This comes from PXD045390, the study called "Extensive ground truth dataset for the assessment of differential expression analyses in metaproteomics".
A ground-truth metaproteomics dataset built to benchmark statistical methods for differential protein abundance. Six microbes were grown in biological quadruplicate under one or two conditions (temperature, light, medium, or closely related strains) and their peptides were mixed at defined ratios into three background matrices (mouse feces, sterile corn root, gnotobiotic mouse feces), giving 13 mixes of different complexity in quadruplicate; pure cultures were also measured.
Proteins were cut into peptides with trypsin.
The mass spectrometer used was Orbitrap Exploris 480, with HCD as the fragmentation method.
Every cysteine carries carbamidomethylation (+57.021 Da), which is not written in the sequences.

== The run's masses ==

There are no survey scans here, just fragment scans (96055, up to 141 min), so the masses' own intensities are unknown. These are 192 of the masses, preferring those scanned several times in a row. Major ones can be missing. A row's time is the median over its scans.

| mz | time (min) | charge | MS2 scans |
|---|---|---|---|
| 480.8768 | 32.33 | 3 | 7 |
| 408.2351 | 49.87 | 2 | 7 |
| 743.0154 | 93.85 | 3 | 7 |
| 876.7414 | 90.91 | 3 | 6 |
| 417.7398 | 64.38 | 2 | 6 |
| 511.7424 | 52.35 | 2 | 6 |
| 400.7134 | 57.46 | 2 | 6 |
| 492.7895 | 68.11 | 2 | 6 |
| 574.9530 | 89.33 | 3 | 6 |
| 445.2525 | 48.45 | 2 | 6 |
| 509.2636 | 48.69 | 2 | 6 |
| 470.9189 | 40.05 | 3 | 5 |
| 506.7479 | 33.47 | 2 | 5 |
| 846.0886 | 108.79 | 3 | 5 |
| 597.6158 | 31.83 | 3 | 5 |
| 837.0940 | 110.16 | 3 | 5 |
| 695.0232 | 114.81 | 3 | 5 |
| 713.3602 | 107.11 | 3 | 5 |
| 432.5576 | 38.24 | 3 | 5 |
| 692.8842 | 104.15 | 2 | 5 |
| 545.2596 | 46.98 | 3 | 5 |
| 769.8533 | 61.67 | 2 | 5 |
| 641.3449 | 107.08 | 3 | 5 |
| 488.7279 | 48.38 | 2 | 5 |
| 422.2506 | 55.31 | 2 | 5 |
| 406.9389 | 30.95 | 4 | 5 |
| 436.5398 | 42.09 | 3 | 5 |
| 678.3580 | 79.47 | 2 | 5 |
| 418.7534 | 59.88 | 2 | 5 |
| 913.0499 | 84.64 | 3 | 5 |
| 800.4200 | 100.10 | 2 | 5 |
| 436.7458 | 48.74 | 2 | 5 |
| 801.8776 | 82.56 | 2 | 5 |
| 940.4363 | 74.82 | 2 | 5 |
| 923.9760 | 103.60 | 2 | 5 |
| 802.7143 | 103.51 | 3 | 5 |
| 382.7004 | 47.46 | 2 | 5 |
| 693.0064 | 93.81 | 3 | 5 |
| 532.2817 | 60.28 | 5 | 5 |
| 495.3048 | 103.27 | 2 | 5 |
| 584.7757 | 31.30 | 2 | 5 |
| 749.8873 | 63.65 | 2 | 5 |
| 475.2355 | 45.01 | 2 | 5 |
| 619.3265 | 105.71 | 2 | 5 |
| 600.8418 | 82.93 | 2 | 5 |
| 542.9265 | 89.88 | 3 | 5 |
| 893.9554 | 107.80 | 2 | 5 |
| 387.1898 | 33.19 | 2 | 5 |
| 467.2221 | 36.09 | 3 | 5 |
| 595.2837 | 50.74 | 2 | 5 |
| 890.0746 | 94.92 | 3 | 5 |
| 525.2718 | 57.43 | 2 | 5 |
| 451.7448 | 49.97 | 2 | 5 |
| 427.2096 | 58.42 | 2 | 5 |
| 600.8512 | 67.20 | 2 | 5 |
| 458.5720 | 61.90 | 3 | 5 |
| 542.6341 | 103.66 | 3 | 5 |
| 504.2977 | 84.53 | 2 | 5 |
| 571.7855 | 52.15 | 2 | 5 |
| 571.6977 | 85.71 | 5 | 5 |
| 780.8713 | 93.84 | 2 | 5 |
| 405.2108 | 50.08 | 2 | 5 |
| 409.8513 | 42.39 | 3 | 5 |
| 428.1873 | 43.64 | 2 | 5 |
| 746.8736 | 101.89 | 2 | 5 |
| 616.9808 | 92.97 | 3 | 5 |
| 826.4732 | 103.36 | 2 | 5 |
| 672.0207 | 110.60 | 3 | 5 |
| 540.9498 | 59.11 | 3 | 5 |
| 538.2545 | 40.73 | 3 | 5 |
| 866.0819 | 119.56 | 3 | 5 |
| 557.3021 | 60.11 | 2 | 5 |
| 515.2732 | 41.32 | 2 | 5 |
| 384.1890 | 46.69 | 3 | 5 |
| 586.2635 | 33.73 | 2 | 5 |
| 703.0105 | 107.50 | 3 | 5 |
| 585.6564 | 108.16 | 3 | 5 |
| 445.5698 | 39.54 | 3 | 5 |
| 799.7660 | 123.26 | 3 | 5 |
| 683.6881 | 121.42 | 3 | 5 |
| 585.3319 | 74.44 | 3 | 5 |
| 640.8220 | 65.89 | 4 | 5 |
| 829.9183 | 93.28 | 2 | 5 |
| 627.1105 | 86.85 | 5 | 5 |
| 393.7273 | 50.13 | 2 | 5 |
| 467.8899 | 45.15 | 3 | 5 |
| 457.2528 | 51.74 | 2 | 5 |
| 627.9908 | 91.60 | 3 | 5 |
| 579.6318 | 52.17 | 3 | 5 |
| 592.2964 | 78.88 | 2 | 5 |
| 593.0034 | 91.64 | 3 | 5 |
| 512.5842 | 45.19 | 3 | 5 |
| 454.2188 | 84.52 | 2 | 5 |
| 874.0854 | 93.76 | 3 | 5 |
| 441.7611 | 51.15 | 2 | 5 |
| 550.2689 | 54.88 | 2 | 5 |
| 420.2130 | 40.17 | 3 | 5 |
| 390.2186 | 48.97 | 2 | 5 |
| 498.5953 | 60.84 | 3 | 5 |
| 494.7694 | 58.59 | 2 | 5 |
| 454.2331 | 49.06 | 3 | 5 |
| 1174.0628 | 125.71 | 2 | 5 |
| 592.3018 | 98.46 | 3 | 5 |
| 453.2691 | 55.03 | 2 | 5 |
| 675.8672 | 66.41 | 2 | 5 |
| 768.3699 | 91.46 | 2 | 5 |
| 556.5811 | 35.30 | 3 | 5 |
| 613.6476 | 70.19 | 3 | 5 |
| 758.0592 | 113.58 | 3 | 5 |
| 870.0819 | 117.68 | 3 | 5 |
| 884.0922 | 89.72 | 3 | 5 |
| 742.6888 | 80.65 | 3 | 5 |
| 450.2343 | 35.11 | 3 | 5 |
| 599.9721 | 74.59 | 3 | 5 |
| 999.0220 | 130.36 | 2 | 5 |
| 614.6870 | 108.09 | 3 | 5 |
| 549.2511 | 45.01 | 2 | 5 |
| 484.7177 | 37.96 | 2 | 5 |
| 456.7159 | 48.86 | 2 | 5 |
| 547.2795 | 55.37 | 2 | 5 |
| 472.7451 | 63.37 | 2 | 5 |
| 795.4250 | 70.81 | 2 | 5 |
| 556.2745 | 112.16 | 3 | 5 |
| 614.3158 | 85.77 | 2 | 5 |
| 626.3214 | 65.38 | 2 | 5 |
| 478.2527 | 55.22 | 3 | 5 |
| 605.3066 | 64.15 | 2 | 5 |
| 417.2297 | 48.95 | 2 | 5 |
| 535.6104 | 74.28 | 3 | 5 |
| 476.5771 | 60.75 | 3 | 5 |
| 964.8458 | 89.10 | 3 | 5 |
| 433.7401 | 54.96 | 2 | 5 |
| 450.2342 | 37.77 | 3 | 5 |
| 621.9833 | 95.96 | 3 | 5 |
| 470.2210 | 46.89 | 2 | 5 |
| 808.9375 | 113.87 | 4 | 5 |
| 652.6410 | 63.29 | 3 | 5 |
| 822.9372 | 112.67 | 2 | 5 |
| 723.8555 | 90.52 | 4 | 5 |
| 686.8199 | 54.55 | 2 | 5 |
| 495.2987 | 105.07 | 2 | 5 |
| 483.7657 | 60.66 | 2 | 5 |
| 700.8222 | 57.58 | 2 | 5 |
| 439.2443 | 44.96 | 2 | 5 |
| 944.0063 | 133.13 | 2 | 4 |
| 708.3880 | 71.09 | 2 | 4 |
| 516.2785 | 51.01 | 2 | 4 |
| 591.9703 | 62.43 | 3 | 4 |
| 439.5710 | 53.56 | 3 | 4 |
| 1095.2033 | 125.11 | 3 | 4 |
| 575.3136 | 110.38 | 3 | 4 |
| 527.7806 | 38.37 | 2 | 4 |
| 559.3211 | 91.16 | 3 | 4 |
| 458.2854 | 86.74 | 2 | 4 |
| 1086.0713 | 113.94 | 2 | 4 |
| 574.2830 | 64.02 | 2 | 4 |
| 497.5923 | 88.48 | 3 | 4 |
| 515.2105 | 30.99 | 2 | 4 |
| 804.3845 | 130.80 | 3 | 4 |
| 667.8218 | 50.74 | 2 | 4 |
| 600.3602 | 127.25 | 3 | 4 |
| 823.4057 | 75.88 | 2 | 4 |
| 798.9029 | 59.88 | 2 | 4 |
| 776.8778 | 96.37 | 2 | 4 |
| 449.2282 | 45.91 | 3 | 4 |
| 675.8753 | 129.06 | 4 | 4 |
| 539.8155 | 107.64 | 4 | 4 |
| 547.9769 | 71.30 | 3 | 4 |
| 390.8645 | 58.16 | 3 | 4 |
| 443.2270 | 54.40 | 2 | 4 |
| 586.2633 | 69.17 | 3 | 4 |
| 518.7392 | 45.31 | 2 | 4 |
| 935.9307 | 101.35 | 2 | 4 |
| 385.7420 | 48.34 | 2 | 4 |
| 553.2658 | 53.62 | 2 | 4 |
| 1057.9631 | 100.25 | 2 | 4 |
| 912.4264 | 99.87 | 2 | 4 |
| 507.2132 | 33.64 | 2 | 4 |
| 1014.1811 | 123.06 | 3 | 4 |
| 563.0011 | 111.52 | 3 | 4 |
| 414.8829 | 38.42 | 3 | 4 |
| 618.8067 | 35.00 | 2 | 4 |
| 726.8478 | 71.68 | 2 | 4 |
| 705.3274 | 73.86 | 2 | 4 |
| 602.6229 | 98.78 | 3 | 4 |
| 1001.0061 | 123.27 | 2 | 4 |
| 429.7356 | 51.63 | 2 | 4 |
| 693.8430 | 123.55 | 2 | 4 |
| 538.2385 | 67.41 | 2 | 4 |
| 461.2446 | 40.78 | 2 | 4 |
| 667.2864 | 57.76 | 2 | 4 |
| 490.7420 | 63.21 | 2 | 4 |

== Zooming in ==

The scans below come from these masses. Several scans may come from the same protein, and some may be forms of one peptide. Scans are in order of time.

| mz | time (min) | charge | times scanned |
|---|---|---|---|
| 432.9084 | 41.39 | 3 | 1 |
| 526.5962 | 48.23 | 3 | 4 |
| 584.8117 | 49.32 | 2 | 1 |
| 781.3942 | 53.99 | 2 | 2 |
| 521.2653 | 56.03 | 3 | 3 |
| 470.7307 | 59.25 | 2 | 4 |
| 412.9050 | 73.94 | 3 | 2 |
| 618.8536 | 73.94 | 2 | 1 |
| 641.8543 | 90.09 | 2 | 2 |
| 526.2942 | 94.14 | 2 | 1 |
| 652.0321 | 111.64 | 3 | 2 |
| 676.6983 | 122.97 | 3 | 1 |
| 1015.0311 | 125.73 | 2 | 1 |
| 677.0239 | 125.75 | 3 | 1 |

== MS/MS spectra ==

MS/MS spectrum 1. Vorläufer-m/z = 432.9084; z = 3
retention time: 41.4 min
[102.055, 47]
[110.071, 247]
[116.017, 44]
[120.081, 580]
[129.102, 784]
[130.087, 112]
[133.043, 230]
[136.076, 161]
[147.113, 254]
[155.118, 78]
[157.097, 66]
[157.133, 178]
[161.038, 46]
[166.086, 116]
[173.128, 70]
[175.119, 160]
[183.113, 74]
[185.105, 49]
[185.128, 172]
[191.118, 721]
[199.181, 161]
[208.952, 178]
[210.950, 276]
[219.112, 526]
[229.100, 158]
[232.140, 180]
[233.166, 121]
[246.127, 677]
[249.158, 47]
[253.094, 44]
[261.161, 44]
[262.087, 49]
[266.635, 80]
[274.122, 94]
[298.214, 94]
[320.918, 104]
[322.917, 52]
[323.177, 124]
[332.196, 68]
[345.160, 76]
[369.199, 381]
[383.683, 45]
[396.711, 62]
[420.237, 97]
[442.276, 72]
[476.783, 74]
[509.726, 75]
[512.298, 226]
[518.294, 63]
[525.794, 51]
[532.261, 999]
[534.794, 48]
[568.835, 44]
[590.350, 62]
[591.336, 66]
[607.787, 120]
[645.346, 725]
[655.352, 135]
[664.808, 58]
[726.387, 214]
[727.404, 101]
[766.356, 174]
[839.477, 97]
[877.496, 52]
First choice: CLALIAHDQKK
How sure: 99%
Protein: Methylglyoxal synthase (mgsA, Q1MMY0, Rhizobium johnstonii)
Peak identities: H immonium at 110.071 | y1-H2O at 129.102 | y1-NH3 at 130.087 | a1 at 133.043 | y1 at 147.113 | a2 at 246.127 | b2 at 274.122 | int(LAL) at 298.214 | b3 at 345.160 | y7(2+) at 420.237 | y8(2+) at 476.783 | y9(2+) at 512.298 | y4 at 518.294 | y10(2+) at 568.835 | y5 at 655.352 | y6 at 726.387 | y7 at 839.477

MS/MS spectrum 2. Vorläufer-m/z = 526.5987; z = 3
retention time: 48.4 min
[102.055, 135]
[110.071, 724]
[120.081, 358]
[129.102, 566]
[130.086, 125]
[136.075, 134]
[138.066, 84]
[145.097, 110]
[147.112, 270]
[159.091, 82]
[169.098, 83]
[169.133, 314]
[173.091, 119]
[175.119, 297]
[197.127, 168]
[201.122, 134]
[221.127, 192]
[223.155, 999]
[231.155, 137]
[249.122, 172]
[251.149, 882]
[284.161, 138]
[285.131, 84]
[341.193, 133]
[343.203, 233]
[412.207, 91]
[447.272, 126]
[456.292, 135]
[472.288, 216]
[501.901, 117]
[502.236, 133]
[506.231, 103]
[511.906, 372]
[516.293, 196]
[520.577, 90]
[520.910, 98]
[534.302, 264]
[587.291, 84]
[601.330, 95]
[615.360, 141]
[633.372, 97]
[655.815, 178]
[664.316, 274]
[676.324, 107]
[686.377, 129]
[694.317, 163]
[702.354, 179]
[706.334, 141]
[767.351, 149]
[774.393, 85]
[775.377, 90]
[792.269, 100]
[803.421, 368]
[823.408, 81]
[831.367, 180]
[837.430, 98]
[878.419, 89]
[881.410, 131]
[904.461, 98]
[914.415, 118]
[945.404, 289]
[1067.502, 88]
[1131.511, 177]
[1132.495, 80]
First choice: HIPVSVNEDM[Oxidation]VGHK
How sure: 99%
Protein: Small ribosomal subunit protein uS19 (rpsS, Q1MID7, Rhizobium johnstonii)
Peak identities: E immonium at 102.055 | H immonium at 110.071 | y1-H2O at 129.102 | y1-NH3 at 130.086 | y1 at 147.112 | int(PV-CO) at 169.133 | int(PV) at 197.127 | a2 at 223.155 | b2 at 251.149 | int(PVS) at 284.161 | y3 at 341.193 | b4 at 447.272 | b5-H2O at 516.293 | b5 at 534.302 | y5 at 587.291 | b6-H2O at 615.360 | b6 at 633.372 | y12-NH3(2+) at 655.815 | y12(2+) at 664.316 | y7 at 831.367 | y8-CH4SO at 881.410 | y8 at 945.404 | y10-CH4SO at 1067.502 | y10 at 1131.511

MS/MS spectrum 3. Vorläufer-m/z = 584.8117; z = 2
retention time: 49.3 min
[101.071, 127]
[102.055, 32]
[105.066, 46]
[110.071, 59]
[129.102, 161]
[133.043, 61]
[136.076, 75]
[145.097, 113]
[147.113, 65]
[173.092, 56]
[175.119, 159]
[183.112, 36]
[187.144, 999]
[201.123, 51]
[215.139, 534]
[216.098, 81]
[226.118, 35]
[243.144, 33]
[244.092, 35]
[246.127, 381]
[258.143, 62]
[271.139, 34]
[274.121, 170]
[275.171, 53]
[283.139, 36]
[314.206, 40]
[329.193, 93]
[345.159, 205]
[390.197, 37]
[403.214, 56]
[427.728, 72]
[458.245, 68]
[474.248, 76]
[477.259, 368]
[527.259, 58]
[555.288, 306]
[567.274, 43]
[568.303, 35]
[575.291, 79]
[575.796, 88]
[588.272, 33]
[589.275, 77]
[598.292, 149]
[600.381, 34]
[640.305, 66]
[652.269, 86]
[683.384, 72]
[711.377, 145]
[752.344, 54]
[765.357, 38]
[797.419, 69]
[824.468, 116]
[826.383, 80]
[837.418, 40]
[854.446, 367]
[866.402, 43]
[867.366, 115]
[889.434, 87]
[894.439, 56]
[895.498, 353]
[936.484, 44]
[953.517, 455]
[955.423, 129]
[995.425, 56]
Relative to scan 1, this peptide measures about 128.09 Da lighter. The peaks in common include that scan's b2, b3 and y1. Shifted by that mass: scan 1's y4 to 390.197 (y3 here), y5 to 527.259 (y4 here), y6 to 598.292 (y5 here), y7 to 711.377 (y6 here).
First choice: CLALIAHDQK
How sure: 99%
Protein: Methylglyoxal synthase (mgsA, Q1MMY0, Rhizobium johnstonii)
Peak identities: Q immonium at 101.071 | H immonium at 110.071 | y1-H2O at 129.102 | a1 at 133.043 | y1 at 147.113 | a2 at 246.127 | y2-NH3 at 258.143 | b2 at 274.121 | y2 at 275.171 | b3 at 345.159 | y3 at 390.197 | b4 at 458.245 | y4 at 527.259 | y5 at 598.292 | y6 at 711.377 | y7 at 824.468 | b8 at 894.439 | y8 at 895.498
Looks chimeric with: TAQDYDAPMR (2+), giving b2 at 173.092 | y1 at 175.119 | y3 at 403.214 | y4 at 474.248 | y5 at 589.275 | y6 at 752.344 | y7 at 867.366 | y8 at 995.425

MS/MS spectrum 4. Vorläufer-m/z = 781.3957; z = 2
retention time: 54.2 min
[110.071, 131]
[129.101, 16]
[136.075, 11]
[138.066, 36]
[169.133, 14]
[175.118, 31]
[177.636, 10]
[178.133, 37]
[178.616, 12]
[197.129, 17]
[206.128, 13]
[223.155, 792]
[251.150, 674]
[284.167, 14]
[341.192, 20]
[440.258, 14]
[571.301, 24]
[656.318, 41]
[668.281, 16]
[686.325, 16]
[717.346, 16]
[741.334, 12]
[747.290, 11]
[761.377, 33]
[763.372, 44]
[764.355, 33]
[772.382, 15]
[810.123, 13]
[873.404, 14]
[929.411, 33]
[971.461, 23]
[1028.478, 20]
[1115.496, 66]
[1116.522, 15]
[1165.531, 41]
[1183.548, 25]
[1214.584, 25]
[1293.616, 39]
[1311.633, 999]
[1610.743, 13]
Relative to scan 2, the neutral mass is about 16.00 Da lighter. Recurring here: that scan's b2 and y3. Shifted by that mass, divided by the ion's charge: that scan's y5 to 571.301, y8 to 929.411, y12(2+) to 656.318.
First choice: HIPVSVNEDMVGHK
How sure: 99%
Protein: Small ribosomal subunit protein uS19 (rpsS, Q1MID7, Rhizobium johnstonii)
Peak identities: H immonium at 110.071 | y1-H2O at 129.101 | int(PV-CO) at 169.133 | int(PV) at 197.129 | a2 at 223.155 | b2 at 251.150 | y2 at 284.167 | y3 at 341.192 | y4 at 440.258 | y5 at 571.301 | y12(2+) at 656.318 | y6 at 686.325 | prec-H2O(2+) at 772.382 | y8 at 929.411 | y9 at 1028.478 | y11 at 1214.584 | y12-H2O at 1293.616 | y12 at 1311.633

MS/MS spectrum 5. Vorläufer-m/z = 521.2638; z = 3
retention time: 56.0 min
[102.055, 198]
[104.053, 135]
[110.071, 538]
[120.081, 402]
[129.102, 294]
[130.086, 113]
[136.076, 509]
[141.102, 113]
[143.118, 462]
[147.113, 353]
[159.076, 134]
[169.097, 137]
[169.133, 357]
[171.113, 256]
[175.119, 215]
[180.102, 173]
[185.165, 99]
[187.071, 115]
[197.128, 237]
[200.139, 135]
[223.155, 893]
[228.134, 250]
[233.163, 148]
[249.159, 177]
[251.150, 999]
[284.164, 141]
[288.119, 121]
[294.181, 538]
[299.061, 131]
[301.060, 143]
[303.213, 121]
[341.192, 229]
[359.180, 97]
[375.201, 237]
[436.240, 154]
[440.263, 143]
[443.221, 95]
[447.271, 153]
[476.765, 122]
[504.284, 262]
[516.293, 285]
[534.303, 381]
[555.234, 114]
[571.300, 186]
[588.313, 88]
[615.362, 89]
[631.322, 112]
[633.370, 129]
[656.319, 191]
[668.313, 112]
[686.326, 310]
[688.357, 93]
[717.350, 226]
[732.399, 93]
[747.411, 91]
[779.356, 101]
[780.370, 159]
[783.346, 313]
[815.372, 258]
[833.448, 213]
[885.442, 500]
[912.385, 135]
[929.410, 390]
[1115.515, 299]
Same neutral mass as scan 4, in a different charge state, but 2 min later. Shared peaks include scan 4's b2, y3, y4, y5, y6, y8 and y12(2+).
First choice: HIPVSVNEDMVGHK
How sure: 99%
Protein: Small ribosomal subunit protein uS19 (rpsS, Q1MID7, Rhizobium johnstonii)
Peak identities: E immonium at 102.055 | M immonium at 104.053 | H immonium at 110.071 | y1-H2O at 129.102 | y1-NH3 at 130.086 | y1 at 147.113 | int(PV-CO) at 169.133 | int(PV) at 197.128 | a2 at 223.155 | b2 at 251.150 | y3 at 341.192 | y4 at 440.263 | b4 at 447.271 | b5-H2O at 516.293 | b5 at 534.303 | y5 at 571.300 | b6-H2O at 615.362 | b6 at 633.370 | y12(2+) at 656.319 | y6-H2O at 668.313 | y6 at 686.326 | b7 at 747.411 | y7 at 815.372 | y8-NH3 at 912.385 | y8 at 929.410 | y10 at 1115.515

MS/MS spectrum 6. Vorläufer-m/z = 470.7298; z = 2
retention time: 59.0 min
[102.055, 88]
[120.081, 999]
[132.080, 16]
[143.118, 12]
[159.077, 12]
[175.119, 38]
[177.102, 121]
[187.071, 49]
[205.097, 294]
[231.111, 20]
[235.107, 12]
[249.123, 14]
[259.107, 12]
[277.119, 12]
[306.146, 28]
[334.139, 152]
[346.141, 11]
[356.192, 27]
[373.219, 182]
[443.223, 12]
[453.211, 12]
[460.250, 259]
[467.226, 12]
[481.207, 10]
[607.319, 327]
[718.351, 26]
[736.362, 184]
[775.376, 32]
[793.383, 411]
First choice: FGEFSPTR
How sure: 99%
Protein: Small ribosomal subunit protein uS19 (rpsS, Q1MID7, Rhizobium johnstonii)
Peak identities: E immonium at 102.055 | F immonium at 120.081 | int(GE-CO) at 159.077 | y1 at 175.119 | a2 at 177.102 | int(GE) at 187.071 | b2 at 205.097 | int(FS) at 235.107 | int(EF-CO) at 249.123 | int(EF-H2O) at 259.107 | int(EF) at 277.119 | a3 at 306.146 | b3 at 334.139 | y3-NH3 at 356.192 | y3 at 373.219 | y4-NH3 at 443.223 | a4 at 453.211 | y4 at 460.250 | b4 at 481.207 | y5 at 607.319 | y6-H2O at 718.351 | y6 at 736.362 | y7-H2O at 775.376 | y7 at 793.383

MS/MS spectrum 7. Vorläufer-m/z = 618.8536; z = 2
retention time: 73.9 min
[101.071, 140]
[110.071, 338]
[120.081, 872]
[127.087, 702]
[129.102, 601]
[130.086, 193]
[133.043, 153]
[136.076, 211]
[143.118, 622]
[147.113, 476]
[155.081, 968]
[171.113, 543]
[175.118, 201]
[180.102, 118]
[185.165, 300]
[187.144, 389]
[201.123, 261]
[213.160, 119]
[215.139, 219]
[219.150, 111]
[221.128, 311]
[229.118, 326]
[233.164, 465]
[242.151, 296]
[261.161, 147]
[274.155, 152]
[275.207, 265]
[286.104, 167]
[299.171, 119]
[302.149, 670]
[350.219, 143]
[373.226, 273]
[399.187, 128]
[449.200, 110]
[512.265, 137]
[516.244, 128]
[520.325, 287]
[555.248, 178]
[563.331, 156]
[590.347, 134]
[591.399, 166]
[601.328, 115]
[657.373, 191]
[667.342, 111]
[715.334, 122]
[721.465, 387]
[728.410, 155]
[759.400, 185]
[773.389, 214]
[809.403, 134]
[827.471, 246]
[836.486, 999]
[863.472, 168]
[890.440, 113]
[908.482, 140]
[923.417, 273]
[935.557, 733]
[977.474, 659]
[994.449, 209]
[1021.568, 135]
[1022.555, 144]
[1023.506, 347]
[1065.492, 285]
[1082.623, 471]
First choice: GPFVDGYLLKK
How sure: 99%
Protein: Small ribosomal subunit protein uS19 (rpsS, Q1MID7, Rhizobium johnstonii)
Peak identities: F immonium at 120.081 | a2 at 127.087 | y1-H2O at 129.102 | y1-NH3 at 130.086 | Y immonium at 136.076 | y1 at 147.113 | b2 at 155.081 | a3 at 274.155 | y2 at 275.207 | b3 at 302.149 | int(DGYL) at 449.200 | b5 at 516.244 | y10(2+) at 590.347 | y6 at 721.465 | y7 at 836.486 | y8 at 935.557 | y9 at 1082.623

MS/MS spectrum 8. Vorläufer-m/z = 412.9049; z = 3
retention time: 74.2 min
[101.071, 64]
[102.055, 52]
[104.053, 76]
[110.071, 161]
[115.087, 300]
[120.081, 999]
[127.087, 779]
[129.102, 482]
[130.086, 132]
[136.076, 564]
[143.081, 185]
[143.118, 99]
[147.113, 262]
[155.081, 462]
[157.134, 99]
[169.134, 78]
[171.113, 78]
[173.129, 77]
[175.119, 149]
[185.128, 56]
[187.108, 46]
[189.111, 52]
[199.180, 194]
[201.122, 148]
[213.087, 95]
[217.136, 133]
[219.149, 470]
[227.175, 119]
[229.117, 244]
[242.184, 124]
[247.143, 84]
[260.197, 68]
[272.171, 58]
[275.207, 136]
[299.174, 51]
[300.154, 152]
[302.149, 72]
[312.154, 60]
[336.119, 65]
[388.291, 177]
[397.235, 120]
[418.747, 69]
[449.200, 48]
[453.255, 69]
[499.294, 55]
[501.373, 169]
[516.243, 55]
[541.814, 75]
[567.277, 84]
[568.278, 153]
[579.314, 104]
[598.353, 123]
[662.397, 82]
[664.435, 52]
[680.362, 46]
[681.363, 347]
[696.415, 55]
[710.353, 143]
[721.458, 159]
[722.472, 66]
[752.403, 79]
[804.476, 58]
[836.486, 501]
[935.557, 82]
The same neutral mass as scan 7, at another charge and at about the same time. The peaks in common include that scan's b2, b3, b5, y1, y2, y6, y7 and y8.
First choice: GPFVDGYLLKK
How sure: 99%
Protein: Small ribosomal subunit protein uS19 (rpsS, Q1MID7, Rhizobium johnstonii)
Peak identities: F immonium at 120.081 | a2 at 127.087 | y1-H2O at 129.102 | y1-NH3 at 130.086 | Y immonium at 136.076 | y1 at 147.113 | b2 at 155.081 | int(LL-CO) at 199.180 | int(FV-CO) at 219.149 | int(LL) at 227.175 | int(LK) at 242.184 | int(FV) at 247.143 | y2 at 275.207 | b3 at 302.149 | int(DGY) at 336.119 | y3 at 388.291 | y7(2+) at 418.747 | int(DGYL) at 449.200 | y4 at 501.373 | b5 at 516.243 | y9(2+) at 541.814 | y5 at 664.435 | y6 at 721.458 | y7 at 836.486 | y8 at 935.557

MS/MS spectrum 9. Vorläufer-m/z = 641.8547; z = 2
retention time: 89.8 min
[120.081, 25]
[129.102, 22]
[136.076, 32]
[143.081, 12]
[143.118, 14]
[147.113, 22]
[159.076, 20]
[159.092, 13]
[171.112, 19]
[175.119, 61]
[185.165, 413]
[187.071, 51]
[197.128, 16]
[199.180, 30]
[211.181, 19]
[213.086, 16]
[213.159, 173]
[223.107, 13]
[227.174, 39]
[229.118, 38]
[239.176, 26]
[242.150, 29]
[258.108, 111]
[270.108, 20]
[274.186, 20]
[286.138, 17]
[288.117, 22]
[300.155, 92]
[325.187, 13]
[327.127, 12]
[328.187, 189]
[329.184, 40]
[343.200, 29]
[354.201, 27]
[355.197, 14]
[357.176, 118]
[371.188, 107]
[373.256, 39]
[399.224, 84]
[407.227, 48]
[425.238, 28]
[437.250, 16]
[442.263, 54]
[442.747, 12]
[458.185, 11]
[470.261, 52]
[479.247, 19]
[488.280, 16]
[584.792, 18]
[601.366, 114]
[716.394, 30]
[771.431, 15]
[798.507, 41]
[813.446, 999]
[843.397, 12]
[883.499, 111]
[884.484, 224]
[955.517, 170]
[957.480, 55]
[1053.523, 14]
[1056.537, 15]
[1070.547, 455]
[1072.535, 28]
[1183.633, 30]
First choice: VLDAAPDLDVVR
How sure: 99%
Protein: Methylglyoxal synthase (mgsA, Q1MMY0, Rhizobium johnstonii)
Peak identities: int(AA) at 143.081 | int(DA-CO) at 159.076 | y1 at 175.119 | a2 at 185.165 | int(DA) at 187.071 | int(PD) at 213.086 | b2 at 213.159 | int(LD) at 229.118 | int(DAA) at 258.108 | y2 at 274.186 | int(LDA) at 300.155 | b3 at 328.187 | y3 at 373.256 | b4 at 399.224 | y7(2+) at 407.227 | a5 at 442.263 | y8(2+) at 442.747 | b5 at 470.261 | y4 at 488.280 | y5 at 601.366 | y6 at 716.394 | y7 at 813.446 | y8 at 884.484 | y9 at 955.517 | y10-NH3 at 1053.523 | y10 at 1070.547 | y11 at 1183.633

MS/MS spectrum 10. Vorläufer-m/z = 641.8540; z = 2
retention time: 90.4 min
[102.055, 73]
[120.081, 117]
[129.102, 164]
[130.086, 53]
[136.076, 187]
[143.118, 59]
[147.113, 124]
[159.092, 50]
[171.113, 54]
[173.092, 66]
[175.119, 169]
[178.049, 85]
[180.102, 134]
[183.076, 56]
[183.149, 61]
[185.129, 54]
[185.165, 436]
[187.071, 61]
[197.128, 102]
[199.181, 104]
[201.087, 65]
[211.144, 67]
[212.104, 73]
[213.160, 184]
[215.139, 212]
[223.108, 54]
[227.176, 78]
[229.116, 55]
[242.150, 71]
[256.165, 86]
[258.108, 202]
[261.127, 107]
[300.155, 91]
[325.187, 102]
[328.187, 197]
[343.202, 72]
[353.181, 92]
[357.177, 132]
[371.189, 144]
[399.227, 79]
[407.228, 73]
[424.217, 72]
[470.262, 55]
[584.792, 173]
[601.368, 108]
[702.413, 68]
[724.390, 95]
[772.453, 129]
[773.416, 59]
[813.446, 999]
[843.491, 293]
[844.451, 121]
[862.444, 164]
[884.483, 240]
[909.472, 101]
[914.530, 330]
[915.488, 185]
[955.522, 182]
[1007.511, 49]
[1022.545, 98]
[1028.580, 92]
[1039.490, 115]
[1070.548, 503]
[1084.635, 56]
Same precursor as scan 9. Shared peaks include that scan's b5, y1, y5, y7, y7(2+), y8, y9 and y10.
First choice: VLDAAPDLDVVR
How sure: 99%
Protein: Methylglyoxal synthase (mgsA, Q1MMY0, Rhizobium johnstonii)
Peak identities: y1 at 175.119 | a2 at 185.165 | b2 at 213.160 | int(DAA) at 258.108 | int(LDA) at 300.155 | b3 at 328.187 | b4 at 399.227 | y7(2+) at 407.228 | b5 at 470.262 | y5 at 601.368 | y7 at 813.446 | y8 at 884.483 | y9 at 955.522 | y10 at 1070.548

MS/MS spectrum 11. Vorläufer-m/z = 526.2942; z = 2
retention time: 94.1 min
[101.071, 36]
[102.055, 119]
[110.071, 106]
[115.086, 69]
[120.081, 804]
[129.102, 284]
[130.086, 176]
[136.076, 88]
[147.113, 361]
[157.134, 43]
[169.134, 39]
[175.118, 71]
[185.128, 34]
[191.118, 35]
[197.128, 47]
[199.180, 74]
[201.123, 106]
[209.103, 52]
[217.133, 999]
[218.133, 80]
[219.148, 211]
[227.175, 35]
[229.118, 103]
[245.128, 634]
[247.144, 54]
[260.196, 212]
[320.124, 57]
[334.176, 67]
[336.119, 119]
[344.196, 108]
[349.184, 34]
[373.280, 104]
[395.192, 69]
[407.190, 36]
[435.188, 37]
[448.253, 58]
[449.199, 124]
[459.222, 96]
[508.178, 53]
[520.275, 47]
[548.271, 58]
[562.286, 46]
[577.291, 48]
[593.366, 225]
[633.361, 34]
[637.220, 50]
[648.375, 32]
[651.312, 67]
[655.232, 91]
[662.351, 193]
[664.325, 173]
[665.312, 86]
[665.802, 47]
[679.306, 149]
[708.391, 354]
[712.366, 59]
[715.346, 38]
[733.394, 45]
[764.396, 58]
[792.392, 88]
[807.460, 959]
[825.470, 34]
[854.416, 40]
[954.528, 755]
First choice: PFVDGYLLK
How sure: 99%
Protein: Small ribosomal subunit protein uS19 (rpsS, Q1MID7, Rhizobium johnstonii)
Peak identities: F immonium at 120.081 | y1-H2O at 129.102 | y1-NH3 at 130.086 | Y immonium at 136.076 | y1 at 147.113 | int(LL-CO) at 199.180 | a2 at 217.133 | int(FV-CO) at 219.148 | int(LL) at 227.175 | b2 at 245.128 | int(FV) at 247.144 | y2 at 260.196 | int(GYL) at 334.176 | int(DGY) at 336.119 | b3 at 344.196 | y3 at 373.280 | int(VDGY) at 435.188 | int(DGYL) at 449.199 | b4 at 459.222 | y5 at 593.366 | a6 at 651.312 | b6 at 679.306 | y6 at 708.391 | a7 at 764.396 | b7 at 792.392 | y7 at 807.460 | y8 at 954.528

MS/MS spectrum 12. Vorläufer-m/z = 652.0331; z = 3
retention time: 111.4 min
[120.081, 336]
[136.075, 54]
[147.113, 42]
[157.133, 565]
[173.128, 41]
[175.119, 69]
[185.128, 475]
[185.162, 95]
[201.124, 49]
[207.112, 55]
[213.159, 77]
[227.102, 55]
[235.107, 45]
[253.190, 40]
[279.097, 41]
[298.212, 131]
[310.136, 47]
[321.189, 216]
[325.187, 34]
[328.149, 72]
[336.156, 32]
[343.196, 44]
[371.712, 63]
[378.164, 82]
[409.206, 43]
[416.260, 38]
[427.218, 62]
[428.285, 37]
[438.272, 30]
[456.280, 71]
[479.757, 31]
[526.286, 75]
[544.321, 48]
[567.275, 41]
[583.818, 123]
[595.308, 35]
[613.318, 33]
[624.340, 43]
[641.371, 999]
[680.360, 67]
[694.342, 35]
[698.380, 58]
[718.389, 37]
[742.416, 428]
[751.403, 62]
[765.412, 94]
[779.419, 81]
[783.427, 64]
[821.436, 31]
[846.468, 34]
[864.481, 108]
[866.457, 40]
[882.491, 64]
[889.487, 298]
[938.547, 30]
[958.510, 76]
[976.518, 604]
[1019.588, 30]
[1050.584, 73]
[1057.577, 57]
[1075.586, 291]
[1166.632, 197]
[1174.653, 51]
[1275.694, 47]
First choice: LAIVYDIPMALNHATAIK
How sure: 90%
Protein: Methylglyoxal synthase (mgsA, Q1MMY0, Rhizobium johnstonii)
Peak identities: Y immonium at 136.075 | y1 at 147.113 | a2 at 157.133 | b2 at 185.128 | b3 at 298.212 | int(VYD) at 378.164 | y10-H2O(2+) at 526.286 | y11(2+) at 583.818 | y9 at 938.547 | y11 at 1166.632
Looks chimeric with: AILGTPETVVSFTPQQIR (3+), giving y1 at 175.119 | y3 at 416.260 | b5 at 456.280 | y4 at 544.321 | y5 at 641.371 | y6 at 742.416 | b8 at 783.427 | b9 at 882.491 | y7 at 889.487 | y8 at 976.518 | y9 at 1075.586 | y10 at 1174.653

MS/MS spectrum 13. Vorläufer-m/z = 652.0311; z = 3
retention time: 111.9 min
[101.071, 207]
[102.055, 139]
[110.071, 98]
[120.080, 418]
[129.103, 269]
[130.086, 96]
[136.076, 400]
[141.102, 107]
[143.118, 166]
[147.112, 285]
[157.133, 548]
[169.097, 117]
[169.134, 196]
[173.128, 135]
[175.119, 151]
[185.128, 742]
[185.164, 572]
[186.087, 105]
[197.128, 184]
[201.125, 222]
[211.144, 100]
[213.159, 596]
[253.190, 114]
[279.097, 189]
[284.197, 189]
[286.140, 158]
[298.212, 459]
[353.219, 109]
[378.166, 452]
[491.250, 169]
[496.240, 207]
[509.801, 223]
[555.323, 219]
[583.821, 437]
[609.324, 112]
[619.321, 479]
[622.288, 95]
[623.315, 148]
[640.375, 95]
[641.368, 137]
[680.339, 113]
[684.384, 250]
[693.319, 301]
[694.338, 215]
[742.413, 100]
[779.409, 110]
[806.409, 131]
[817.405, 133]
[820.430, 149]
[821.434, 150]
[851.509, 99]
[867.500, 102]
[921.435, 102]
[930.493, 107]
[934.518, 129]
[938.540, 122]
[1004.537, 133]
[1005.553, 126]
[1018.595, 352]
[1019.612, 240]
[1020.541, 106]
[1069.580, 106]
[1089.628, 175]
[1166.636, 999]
The same precursor as scan 12 and at about the same time. Shared peaks include scan 12's b2, b3, y1, y9, y11 and y11(2+).
First choice: LAIVYDIPMALNHATAIK
How sure: 99%
Protein: Methylglyoxal synthase (mgsA, Q1MMY0, Rhizobium johnstonii)
Peak identities: H immonium at 110.071 | y1-H2O at 129.103 | y1-NH3 at 130.086 | Y immonium at 136.076 | y1 at 147.112 | a2 at 157.133 | b2 at 185.128 | int(AIV) at 284.197 | b3 at 298.212 | int(VYD) at 378.166 | int(IVYD) at 491.250 | y11(2+) at 583.821 | y6 at 640.375 | y14(2+) at 779.409 | y15-NH3(2+) at 820.430 | y8 at 867.500 | y9 at 938.540 | y10 at 1069.580 | y11 at 1166.636

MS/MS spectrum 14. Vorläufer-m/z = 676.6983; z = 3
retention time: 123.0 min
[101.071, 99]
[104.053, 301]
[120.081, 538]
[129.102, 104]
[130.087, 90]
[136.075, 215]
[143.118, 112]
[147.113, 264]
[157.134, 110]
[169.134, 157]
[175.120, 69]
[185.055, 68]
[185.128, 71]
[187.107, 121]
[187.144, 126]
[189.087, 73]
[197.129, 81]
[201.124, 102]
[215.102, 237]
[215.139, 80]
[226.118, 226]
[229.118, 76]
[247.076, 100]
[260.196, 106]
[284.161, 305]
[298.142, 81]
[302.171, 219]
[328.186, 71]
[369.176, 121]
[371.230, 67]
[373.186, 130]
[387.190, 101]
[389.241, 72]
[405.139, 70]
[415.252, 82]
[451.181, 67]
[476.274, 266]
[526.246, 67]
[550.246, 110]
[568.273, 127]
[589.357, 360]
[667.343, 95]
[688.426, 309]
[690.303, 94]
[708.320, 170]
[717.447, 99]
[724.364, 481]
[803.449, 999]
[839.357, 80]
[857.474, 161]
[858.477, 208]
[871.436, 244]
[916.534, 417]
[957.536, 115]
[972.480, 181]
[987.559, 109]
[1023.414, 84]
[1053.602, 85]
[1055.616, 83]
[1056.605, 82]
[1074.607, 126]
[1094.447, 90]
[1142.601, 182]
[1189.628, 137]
First choice: STILPQFVGLTFGVYNGSK
How sure: 99%
Protein: Small ribosomal subunit protein uS19 (rpsS, Q1MID7, Rhizobium johnstonii)
Peak identities: Q immonium at 101.071 | F immonium at 120.081 | y1-H2O at 129.102 | y1-NH3 at 130.087 | Y immonium at 136.075 | y1 at 147.113 | b2 at 189.087 | b3-H2O at 284.161 | b3 at 302.171 | int(VGLT) at 371.230 | int(PQF) at 373.186 | b4 at 415.252 | y5 at 568.273 | y6 at 667.343 | y7 at 724.364 | y8 at 871.436 | y9 at 972.480 | b10 at 1056.605 | y11 at 1142.601

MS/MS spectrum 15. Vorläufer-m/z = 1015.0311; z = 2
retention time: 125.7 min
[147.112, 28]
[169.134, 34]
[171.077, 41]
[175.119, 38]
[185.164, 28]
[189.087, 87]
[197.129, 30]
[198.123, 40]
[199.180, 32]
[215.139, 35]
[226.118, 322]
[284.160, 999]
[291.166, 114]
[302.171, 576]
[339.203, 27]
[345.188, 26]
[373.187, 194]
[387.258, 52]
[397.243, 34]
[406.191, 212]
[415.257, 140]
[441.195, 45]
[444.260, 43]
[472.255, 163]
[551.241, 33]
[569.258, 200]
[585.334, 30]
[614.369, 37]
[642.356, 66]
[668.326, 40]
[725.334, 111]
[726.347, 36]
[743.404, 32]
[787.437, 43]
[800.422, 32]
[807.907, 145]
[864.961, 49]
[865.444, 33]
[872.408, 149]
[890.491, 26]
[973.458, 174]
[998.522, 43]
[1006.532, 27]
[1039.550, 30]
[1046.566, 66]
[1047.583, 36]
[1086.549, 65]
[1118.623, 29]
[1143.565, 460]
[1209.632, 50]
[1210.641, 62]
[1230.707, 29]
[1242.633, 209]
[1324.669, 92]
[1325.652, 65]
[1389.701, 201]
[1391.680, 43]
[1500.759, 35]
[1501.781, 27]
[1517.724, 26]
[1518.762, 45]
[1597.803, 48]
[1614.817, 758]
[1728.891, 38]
Compared with scan 14, the neutral mass is about 0.97 Da heavier. Shared peaks include that scan's b2, b3, b4 and y1. Moved by the same mass: that scan's y5 to 569.258, y6 to 668.326, y7 to 725.334, y8 to 872.408, y9 to 973.458.
First choice: STILPQFVGLTFGVYN[Deamidated]GSK
How sure: 99%
Protein: Small ribosomal subunit protein uS19 (rpsS, Q1MID7, Rhizobium johnstonii)
Peak identities: y1 at 147.112 | b2-H2O at 171.077 | b2 at 189.087 | int(TI-H2O) at 197.129 | int(PQ-CO) at 198.123 | int(TI) at 215.139 | int(PQ) at 226.118 | b3-H2O at 284.160 | y3 at 291.166 | b3 at 302.171 | int(LPQ) at 339.203 | int(PQF) at 373.187 | a4 at 387.258 | b4-H2O at 397.243 | y4 at 406.191 | b4 at 415.257 | int(PQFV) at 472.255 | y5-H2O at 551.241 | y5 at 569.258 | int(PQFVGL) at 642.356 | y6 at 668.326 | y7 at 725.334 | b7 at 787.437 | y15(2+) at 807.907 | y8 at 872.408 | y9 at 973.458 | prec-NH3(2+) at 1006.532 | y10 at 1086.549 | y11 at 1143.565 | y12 at 1242.633 | y13 at 1389.701 | y14-NH3 at 1500.759 | y15-NH3 at 1597.803 | y15 at 1614.817

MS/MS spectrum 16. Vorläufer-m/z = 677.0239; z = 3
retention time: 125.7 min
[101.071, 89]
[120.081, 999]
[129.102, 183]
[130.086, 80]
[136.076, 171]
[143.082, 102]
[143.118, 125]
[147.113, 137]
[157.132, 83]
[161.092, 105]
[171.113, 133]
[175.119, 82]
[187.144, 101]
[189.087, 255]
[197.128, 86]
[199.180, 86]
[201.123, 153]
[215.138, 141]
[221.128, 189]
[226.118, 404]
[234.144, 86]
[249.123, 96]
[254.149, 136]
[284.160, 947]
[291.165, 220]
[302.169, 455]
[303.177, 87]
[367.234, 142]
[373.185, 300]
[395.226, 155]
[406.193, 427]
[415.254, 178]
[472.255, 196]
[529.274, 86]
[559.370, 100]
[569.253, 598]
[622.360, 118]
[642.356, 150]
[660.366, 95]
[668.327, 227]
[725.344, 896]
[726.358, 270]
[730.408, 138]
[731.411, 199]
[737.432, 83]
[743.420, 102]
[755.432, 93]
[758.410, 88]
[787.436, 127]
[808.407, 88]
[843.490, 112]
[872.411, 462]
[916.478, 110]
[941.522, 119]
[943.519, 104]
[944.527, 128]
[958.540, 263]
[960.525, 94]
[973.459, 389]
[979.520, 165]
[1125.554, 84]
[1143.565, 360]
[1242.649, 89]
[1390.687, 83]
The same neutral mass as scan 15, at another charge and at about the same time. Shared peaks include that scan's y4, y5, y6, y7, y8, y9, y11 and y12.
First choice: STILPQFVGLTFGVYN[Deamidated]GSK
How sure: 99%
Protein: Small ribosomal subunit protein uS19 (rpsS, Q1MID7, Rhizobium johnstonii)
Peak identities: Q immonium at 101.071 | F immonium at 120.081 | y1-H2O at 129.102 | y1-NH3 at 130.086 | Y immonium at 136.076 | int(GL-CO) at 143.118 | y1 at 147.113 | a2 at 161.092 | int(GL) at 171.113 | int(TI-CO) at 187.144 | b2 at 189.087 | int(TI-H2O) at 197.128 | int(TI) at 215.138 | int(TF-CO) at 221.128 | int(PQ) at 226.118 | y2 at 234.144 | int(TF) at 249.123 | b3-H2O at 284.160 | y3 at 291.165 | b3 at 302.169 | int(PQF) at 373.185 | y4 at 406.193 | b4 at 415.254 | int(PQFV) at 472.255 | int(PQFVG) at 529.274 | y5 at 569.253 | b6-H2O at 622.360 | int(PQFVGL) at 642.356 | y6 at 668.327 | y7 at 725.344 | b7 at 787.436 | y8 at 872.411 | b9 at 943.519 | y9 at 973.459 | y11-H2O at 1125.554 | y11 at 1143.565 | y12 at 1242.649

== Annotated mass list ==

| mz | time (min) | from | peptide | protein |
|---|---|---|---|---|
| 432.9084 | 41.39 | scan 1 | CLALIAHDQKK | mgsA |
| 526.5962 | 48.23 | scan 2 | HIPVSVNEDM[Oxidation]VGHK | rpsS |
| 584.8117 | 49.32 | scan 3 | CLALIAHDQK | mgsA |
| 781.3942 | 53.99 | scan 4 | HIPVSVNEDMVGHK | rpsS |
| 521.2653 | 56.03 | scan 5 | HIPVSVNEDMVGHK | rpsS |
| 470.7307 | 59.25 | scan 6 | FGEFSPTR | rpsS |
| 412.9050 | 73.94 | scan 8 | GPFVDGYLLKK | rpsS |
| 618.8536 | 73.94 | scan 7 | GPFVDGYLLKK | rpsS |
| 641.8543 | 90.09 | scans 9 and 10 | VLDAAPDLDVVR | mgsA |
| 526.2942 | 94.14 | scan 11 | PFVDGYLLK | rpsS |
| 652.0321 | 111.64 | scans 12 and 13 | LAIVYDIPMALNHATAIK | mgsA |
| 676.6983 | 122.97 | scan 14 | STILPQFVGLTFGVYNGSK | rpsS |
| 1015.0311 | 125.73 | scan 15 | STILPQFVGLTFGVYN[Deamidated]GSK | rpsS |
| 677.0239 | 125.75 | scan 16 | STILPQFVGLTFGVYN[Deamidated]GSK | rpsS |

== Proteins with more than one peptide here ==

- Scans 1, 3, 9, 10, 12 and 13: 4 peptides of Methylglyoxal synthase (mgsA, Q1MMY0, Rhizobium johnstonii). These scans cover residues 6-16, 45-56 and 102-119 of its 126 residues.
- Scans 2, 4, 5, 6, 7, 8, 11, 14, 15 and 16: 5 peptides of Small ribosomal subunit protein uS19 (rpsS, Q1MID7, Rhizobium johnstonii). These scans cover residues 8-18 and 38-78 of its 92 residues.